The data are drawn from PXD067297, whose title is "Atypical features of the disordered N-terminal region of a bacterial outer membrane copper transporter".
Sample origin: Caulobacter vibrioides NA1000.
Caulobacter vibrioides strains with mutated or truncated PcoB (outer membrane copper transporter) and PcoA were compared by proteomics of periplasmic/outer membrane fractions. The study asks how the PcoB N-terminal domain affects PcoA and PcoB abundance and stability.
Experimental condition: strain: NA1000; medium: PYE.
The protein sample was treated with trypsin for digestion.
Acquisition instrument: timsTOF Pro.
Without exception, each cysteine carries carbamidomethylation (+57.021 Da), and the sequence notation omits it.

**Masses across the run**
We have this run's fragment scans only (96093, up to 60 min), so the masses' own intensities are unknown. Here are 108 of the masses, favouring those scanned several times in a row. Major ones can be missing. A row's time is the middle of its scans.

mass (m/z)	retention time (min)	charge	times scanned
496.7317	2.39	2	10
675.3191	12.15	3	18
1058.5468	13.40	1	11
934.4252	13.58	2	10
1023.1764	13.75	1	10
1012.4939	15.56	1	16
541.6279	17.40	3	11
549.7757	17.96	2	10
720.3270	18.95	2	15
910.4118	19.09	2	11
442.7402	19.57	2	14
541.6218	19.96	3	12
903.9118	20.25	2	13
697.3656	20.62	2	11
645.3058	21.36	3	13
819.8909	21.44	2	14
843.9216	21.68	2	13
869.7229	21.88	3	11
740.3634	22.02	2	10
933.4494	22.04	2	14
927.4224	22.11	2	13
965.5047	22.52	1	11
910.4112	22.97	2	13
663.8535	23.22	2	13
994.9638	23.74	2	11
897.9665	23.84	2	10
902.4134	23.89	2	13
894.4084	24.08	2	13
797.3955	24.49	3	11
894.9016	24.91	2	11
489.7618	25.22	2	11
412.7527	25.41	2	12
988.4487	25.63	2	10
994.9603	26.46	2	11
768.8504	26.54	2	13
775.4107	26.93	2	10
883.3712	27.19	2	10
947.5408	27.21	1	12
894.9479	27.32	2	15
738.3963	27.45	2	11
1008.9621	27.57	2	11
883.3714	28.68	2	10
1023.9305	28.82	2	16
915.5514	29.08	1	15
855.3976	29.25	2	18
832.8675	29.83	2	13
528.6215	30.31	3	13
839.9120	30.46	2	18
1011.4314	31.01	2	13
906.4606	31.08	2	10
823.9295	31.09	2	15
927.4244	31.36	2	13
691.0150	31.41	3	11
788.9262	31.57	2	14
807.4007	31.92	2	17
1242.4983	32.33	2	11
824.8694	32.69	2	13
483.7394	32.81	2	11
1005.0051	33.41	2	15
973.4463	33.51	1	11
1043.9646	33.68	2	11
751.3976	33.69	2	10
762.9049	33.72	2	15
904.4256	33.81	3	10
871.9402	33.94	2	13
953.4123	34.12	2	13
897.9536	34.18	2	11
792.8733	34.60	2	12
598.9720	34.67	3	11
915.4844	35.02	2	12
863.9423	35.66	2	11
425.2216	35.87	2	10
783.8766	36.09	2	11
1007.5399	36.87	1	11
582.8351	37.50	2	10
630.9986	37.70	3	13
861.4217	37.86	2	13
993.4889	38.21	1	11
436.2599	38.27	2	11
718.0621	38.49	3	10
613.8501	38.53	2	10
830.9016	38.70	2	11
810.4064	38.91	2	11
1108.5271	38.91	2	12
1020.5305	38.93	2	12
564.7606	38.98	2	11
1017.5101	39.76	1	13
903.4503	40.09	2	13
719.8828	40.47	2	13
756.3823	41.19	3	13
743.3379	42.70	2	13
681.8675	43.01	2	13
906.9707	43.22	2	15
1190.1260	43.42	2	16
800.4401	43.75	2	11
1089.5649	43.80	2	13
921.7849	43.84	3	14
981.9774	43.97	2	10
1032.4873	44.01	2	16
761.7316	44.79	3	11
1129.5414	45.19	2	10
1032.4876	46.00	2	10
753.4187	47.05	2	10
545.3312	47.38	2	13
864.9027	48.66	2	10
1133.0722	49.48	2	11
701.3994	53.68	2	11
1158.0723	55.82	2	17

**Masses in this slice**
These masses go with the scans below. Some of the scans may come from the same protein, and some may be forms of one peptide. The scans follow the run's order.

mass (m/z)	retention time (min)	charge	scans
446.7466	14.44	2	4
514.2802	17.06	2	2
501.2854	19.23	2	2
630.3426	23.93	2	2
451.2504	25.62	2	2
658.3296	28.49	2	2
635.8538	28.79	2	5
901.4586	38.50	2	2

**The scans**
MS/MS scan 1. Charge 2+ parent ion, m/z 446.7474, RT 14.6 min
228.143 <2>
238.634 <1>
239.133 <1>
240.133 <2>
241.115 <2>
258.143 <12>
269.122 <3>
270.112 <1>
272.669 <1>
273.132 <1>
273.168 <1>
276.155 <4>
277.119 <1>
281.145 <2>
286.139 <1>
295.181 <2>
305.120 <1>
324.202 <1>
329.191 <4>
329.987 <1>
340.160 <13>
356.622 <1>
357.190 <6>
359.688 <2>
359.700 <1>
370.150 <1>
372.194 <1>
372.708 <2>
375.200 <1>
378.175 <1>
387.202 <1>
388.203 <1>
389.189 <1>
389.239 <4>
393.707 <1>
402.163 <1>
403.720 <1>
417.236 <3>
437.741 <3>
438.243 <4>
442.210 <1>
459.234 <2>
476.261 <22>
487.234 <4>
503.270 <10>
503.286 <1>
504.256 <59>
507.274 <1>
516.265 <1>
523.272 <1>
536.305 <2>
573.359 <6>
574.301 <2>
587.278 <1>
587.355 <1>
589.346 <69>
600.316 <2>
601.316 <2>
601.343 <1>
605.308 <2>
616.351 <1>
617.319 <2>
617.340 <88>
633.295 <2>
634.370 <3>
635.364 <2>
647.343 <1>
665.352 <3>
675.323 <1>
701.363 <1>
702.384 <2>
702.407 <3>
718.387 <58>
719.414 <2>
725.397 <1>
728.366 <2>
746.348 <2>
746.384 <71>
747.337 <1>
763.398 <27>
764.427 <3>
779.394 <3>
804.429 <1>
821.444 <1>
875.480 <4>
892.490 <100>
Marked peaks:
276.16: y2 +EK
389.24: y3 +L
536.31: y4 +F
665.35: y5 +E
821.44: y6 +R
228.14: b2 +AR
357.19: b3 +E
504.26: b4 +F
617.34: b5 +L
746.38: b6 +E
258.14: y2-H2O
647.34: y5-H2O
804.43: y6-NH3
340.16: b3-NH3
487.23: b4-NH3
600.32: b5-NH3
728.37: b6-H2O
329.19: a3
476.26: a4
589.35: a5
718.39: a6
437.74: prec-H2O^2
892.49: prec
277.12: int EF
Best match: AREFLEK 0.99
Source protein: Transcription termination/antitermination protein NusA (nusA, A0A0H3C3M7)

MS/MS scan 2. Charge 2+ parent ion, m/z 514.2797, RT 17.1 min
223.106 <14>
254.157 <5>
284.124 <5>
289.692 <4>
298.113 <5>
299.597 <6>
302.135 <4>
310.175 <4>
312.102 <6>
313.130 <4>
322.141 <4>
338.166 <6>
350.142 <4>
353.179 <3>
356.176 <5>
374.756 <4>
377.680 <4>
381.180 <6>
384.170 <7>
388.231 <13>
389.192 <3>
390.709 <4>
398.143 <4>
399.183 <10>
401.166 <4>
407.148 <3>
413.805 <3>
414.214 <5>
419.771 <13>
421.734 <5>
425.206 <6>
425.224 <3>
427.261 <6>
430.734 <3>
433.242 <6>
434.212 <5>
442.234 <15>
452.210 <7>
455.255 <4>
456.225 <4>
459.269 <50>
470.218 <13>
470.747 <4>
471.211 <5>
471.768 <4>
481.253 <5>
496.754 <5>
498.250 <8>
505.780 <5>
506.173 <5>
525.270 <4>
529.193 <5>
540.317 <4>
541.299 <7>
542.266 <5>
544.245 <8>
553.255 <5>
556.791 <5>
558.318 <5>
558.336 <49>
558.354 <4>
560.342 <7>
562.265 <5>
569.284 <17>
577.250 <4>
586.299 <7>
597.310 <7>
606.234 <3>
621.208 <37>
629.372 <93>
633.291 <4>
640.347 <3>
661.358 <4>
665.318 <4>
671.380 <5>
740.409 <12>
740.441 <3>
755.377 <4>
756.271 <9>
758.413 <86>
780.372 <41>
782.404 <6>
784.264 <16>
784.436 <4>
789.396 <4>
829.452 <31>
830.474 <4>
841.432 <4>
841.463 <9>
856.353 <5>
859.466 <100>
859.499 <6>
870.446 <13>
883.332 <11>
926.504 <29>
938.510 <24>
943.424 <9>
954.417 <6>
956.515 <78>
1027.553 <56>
Marked peaks:
388.23: y3 +NVR
459.27: y4 +A
558.34: y5 +V
629.37: y6 +A
758.41: y7 +E
859.47: y8 +T
956.52: y9 +P
399.18: b4
470.22: b5 +A
569.28: b6 +V
442.23: y4-NH3
541.30: y5-NH3
740.41: y7-H2O
841.46: y8-H2O
938.51: y9-H2O
381.18: b4-H2O
452.21: b5-H2O
1027.55: prec
284.12: int TEA-H2O
302.14: int TEA
Best match: APTEAVANVR 0.99
Source protein: Endopygalactorunase (CCNA_00608, A0A0H3C448)

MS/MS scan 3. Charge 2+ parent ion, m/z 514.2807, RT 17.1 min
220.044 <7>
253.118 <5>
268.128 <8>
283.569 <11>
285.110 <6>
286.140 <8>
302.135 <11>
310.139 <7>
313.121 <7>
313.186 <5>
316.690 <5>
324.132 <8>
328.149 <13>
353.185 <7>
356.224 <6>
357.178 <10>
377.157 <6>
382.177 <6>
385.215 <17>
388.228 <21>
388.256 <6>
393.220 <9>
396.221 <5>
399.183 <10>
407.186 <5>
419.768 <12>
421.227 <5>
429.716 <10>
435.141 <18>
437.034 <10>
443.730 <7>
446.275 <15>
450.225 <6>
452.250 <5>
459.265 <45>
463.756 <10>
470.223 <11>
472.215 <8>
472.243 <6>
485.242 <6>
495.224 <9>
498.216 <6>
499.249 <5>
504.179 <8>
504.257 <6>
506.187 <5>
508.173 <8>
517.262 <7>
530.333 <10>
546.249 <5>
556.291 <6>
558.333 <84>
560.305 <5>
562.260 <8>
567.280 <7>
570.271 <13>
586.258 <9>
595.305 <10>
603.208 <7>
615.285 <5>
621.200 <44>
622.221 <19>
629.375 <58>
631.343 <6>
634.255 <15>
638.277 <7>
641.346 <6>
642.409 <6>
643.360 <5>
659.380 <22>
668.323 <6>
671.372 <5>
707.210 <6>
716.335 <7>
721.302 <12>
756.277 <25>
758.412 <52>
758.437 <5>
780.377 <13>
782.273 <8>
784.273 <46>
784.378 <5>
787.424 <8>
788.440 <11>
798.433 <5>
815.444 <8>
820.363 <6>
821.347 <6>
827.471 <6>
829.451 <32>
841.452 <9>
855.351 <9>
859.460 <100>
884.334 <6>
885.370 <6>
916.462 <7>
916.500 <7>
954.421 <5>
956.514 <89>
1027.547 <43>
Same precursor as scan 2 and at about the same time. The peaks in common include that scan's b5, y3, y4, y5, y6, y7, y8 and y9.
Marked peaks:
388.23: y3 +NVR
459.27: y4 +A
558.33: y5 +V
629.38: y6 +A
758.41: y7 +E
859.46: y8 +T
956.51: y9 +P
399.18: b4
470.22: b5 +A
841.45: y8-H2O
421.23: y8-H2O^2
1027.55: prec
302.14: int TEA
310.14: int PTE-H2O
328.15: int PTE
Best match: APTEAVANVR 0.99
Source protein: Endopygalactorunase (CCNA_00608, A0A0H3C448)

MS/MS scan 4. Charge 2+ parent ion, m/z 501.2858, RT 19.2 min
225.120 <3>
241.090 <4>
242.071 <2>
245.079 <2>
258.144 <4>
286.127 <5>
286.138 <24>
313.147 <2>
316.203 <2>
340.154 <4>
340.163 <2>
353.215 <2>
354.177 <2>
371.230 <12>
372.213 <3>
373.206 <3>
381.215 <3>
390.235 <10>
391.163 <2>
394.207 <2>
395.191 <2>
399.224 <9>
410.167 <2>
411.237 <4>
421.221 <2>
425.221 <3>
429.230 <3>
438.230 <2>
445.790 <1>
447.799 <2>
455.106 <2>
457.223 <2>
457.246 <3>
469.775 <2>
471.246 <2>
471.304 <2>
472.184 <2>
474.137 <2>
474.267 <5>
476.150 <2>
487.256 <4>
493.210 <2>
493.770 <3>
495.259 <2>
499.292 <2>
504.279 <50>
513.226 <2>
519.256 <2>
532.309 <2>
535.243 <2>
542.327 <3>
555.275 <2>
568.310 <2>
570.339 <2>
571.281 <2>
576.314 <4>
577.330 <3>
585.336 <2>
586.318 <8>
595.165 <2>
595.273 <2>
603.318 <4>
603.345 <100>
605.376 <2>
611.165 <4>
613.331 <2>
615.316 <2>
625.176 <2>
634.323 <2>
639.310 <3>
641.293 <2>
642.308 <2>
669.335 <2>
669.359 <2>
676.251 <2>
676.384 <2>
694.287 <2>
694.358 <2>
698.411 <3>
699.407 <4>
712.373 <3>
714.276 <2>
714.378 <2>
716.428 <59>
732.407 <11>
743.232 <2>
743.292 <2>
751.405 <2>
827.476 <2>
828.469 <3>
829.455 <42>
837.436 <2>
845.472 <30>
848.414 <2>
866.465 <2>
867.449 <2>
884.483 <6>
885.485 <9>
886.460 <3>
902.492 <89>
Marked peaks:
390.24: y4
504.28: y5 +N
603.35: y6 +V
716.43: y7 +I
845.47: y8 +E
902.49: y9 +G
286.14: b3 +VGE
399.22: b4 +I
669.36: b7 +VNG
373.21: y4-NH3
487.26: y5-NH3
585.34: y6-H2O
586.32: y6-NH3
698.41: y7-H2O
699.41: y7-NH3
884.48: y9-H2O
381.22: b4-H2O
837.44: b9-H2O
258.14: a3
371.23: a4
Best match: VGEIVNGSVK 0.99
Source protein: Transcription termination/antitermination protein NusA (nusA, A0A0H3C3M7)

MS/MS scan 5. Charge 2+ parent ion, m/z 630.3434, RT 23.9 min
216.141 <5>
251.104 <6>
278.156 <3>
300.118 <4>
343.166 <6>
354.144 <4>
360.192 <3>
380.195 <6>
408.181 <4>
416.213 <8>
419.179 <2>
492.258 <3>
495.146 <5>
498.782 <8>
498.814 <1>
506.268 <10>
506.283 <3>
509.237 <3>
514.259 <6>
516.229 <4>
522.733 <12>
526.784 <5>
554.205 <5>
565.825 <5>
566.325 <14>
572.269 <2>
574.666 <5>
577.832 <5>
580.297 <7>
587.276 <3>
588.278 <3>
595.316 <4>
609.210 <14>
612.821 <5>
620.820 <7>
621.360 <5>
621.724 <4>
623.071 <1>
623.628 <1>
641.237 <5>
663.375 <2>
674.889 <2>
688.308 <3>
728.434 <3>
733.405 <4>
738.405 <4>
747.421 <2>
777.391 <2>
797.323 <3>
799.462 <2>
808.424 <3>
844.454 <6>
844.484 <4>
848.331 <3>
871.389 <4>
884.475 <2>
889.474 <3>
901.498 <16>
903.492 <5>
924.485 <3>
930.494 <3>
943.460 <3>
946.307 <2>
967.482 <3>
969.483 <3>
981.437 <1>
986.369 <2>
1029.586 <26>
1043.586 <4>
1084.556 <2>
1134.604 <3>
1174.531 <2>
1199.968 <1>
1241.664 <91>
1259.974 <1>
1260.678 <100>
Marked peaks:
506.27: y4
747.42: y6 +QI
844.48: y7 +P
901.50: y8 +G
1029.59: y9 +K
565.83: y10^2 +T
416.21: b4
884.48: y8-NH3
506.28: y9-H2O^2
Best match: ETKGPQIMLSR 0.90
Source protein: Transcription termination/antitermination protein NusA (nusA, A0A0H3C3M7)

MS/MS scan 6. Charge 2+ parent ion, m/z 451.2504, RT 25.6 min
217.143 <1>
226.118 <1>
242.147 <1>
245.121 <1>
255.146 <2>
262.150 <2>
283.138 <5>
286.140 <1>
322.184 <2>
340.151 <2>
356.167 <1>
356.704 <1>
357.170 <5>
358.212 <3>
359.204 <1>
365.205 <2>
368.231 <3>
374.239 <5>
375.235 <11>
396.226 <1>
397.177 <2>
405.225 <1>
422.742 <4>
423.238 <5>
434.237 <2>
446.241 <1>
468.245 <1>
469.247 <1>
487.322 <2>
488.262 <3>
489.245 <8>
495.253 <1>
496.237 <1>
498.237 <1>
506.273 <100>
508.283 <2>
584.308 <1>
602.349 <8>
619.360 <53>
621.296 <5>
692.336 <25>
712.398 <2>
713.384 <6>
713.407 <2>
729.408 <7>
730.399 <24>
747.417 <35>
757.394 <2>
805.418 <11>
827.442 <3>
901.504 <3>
Marked peaks:
262.15: y2 +SR
375.24: y3 +L
506.27: y4 +M
619.36: y5 +I
747.42: y6 +Q
422.74: y7^2 +P
283.14: b3 +GPQ
396.23: b4 +I
245.12: y2-NH3
358.21: y3-NH3
488.26: y4-H2O
489.25: y4-NH3
729.41: y6-H2O
730.40: y6-NH3
365.21: y6-H2O^2
827.44: y7-NH3
255.15: a3
368.23: a4
226.12: int PQ
242.15: int QI
Best match: GPQIMLSR 0.99
Source protein: Transcription termination/antitermination protein NusA (nusA, A0A0H3C3M7)

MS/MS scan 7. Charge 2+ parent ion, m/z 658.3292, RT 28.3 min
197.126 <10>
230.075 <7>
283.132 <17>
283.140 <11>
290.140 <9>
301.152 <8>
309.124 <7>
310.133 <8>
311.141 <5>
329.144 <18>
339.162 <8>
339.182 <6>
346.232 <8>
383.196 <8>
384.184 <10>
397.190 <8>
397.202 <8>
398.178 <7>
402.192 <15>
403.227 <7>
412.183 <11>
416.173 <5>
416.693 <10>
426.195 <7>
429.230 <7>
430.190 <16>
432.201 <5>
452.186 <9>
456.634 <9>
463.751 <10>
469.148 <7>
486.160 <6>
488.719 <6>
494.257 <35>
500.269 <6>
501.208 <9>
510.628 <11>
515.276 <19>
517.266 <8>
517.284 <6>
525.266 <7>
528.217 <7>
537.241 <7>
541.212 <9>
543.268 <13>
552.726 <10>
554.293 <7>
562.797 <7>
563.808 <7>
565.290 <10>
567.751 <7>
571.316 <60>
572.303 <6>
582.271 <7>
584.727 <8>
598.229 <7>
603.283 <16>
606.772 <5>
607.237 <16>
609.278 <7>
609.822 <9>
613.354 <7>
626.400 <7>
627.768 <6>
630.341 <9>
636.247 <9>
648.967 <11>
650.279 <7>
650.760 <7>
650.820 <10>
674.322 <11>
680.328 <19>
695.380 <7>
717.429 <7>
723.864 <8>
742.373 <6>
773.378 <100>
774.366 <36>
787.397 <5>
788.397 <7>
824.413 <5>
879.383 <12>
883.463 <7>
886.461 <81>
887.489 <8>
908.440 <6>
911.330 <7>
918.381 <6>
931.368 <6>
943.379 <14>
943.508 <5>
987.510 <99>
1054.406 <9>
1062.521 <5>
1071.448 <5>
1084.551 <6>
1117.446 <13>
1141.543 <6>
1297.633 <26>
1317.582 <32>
Marked peaks:
403.23: y3 +IDR
571.32: y5 +PA
773.38: y7 +DS
886.46: y8 +I
987.51: y9 +T
494.26: y9^2
572.30: y11^2 +GV
230.08: b3 +GDG
329.14: b4 +V
430.19: b5 +T
543.27: b6 +I
1141.54: b12
554.29: y5-NH3
412.18: b5-H2O
525.27: b6-H2O
429.23: int VTID
Best match: GDGVTIDSPAIDR 0.99
Source protein: Endopygalactorunase (CCNA_00608, A0A0H3C448)

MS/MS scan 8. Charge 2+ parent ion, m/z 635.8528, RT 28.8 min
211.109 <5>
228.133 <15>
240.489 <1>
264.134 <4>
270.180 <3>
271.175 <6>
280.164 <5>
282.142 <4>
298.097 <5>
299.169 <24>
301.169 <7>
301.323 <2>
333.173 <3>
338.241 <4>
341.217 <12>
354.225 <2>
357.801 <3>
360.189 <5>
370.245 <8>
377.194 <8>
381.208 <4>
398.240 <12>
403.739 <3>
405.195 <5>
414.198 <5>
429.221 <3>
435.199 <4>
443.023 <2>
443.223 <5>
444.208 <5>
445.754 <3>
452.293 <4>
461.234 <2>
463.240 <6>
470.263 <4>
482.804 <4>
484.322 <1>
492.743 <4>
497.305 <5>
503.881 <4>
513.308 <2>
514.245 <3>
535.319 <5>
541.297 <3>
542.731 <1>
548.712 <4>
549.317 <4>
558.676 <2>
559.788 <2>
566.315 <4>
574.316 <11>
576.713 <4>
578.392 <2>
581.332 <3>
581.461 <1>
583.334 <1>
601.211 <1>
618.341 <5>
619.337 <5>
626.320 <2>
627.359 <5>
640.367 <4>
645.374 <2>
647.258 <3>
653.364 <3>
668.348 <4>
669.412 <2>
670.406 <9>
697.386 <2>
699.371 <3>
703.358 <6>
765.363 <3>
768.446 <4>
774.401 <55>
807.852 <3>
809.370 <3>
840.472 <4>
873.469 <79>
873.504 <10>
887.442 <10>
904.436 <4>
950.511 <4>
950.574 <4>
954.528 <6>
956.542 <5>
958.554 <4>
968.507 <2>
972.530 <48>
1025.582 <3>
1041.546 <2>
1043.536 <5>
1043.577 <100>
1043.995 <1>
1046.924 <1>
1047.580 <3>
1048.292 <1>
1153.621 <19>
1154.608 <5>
Marked peaks:
333.17: y3 +GEK
461.23: y4 +Q
574.32: y5 +L
703.36: y6 +E
774.40: y7 +A
873.47: y8 +V
972.53: y9 +V
1043.58: y10 +A
228.13: b2 +VQ
299.17: b3 +A
398.24: b4 +V
497.31: b5 +V
697.39: b7 +AE
443.22: y4-H2O
444.21: y4-NH3
954.53: y9-H2O
1153.62: y11-H2O
1154.61: y11-NH3
211.11: b2-NH3
282.14: b3-NH3
381.21: b4-NH3
271.18: a3
370.25: a4
270.18: int AVV
341.22: int AVVA
Best match: VQAVVAELQGEK 0.99
Source protein: Transcription termination/antitermination protein NusA (nusA, A0A0H3C3M7)

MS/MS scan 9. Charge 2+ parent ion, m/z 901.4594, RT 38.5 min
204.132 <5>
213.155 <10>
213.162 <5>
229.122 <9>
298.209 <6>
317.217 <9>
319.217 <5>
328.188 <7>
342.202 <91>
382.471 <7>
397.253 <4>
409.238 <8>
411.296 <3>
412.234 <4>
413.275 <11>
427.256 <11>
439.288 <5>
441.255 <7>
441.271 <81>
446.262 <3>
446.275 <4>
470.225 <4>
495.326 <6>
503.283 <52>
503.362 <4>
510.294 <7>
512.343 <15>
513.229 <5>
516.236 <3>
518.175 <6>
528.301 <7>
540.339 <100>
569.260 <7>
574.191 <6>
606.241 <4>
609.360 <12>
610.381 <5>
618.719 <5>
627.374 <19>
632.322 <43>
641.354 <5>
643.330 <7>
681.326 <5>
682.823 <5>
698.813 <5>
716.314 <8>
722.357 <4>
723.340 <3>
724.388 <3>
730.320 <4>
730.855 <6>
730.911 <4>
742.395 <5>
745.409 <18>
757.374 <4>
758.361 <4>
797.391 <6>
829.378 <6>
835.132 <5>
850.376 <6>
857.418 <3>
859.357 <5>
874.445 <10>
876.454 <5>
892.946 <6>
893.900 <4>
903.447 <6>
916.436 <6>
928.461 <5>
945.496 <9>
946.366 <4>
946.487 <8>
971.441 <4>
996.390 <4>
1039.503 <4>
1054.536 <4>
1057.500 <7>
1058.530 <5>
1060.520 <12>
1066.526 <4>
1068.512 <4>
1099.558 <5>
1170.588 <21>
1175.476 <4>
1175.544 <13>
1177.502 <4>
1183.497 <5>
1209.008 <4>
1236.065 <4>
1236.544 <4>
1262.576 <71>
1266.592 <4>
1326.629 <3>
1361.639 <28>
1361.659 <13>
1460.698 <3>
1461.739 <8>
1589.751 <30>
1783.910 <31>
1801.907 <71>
Marked peaks:
204.13: y2 +GK
317.22: y3 +I
446.26: y4 +E
503.28: y5 +G
632.32: y6 +E
745.41: y7 +L
874.45: y8 +E
945.50: y9 +A
1060.52: y10 +D
1175.54: y11 +D
1262.58: y12 +S
1361.64: y13 +V
681.33: y13^2
1460.70: y14 +V
730.86: y14^2
1589.75: y15 +E
213.16: b2 +VI
342.20: b3 +E
441.27: b4 +V
540.34: b5 +V
627.37: b6 +S
742.40: b7 +D
857.42: b8 +D
928.46: b9 +A
1057.50: b10 +E
1170.59: b11 +L
722.36: y14-NH3^2
609.36: b6-H2O
724.39: b7-H2O
1039.50: b10-H2O
413.28: a4
512.34: a5
892.95: prec-NH3^2
1801.91: prec
328.19: int EVV
Best match: VIEVVSDDAELEGEIGK 0.99
Source protein: Transcription termination/antitermination protein NusA (nusA, A0A0H3C3M7)

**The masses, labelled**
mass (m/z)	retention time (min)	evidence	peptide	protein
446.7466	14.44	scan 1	AREFLEK	nusA
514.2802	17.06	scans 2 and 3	APTEAVANVR	Endopygalactorunase (A0A0H3C448)
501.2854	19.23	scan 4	VGEIVNGSVK	nusA
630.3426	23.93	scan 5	ETKGPQIMLSR	nusA
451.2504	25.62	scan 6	GPQIMLSR	nusA
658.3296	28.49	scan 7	GDGVTIDSPAIDR	Endopygalactorunase (A0A0H3C448)
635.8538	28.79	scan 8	VQAVVAELQGEK	nusA
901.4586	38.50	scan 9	VIEVVSDDAELEGEIGK	nusA

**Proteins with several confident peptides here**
- Scans 1, 4, 5, 6, 8 and 9: 6 peptides of Transcription termination/antitermination protein NusA (nusA, A0A0H3C3M7). These scans cover residues 68-84, 144-153, 198-208, 268-279 and 419-425 of its 548 residues.
- Scans 2, 3 and 7: 2 peptides of Endopygalactorunase (CCNA_00608, A0A0H3C448). These scans cover residues 30-39 and 45-57 of its 527 residues.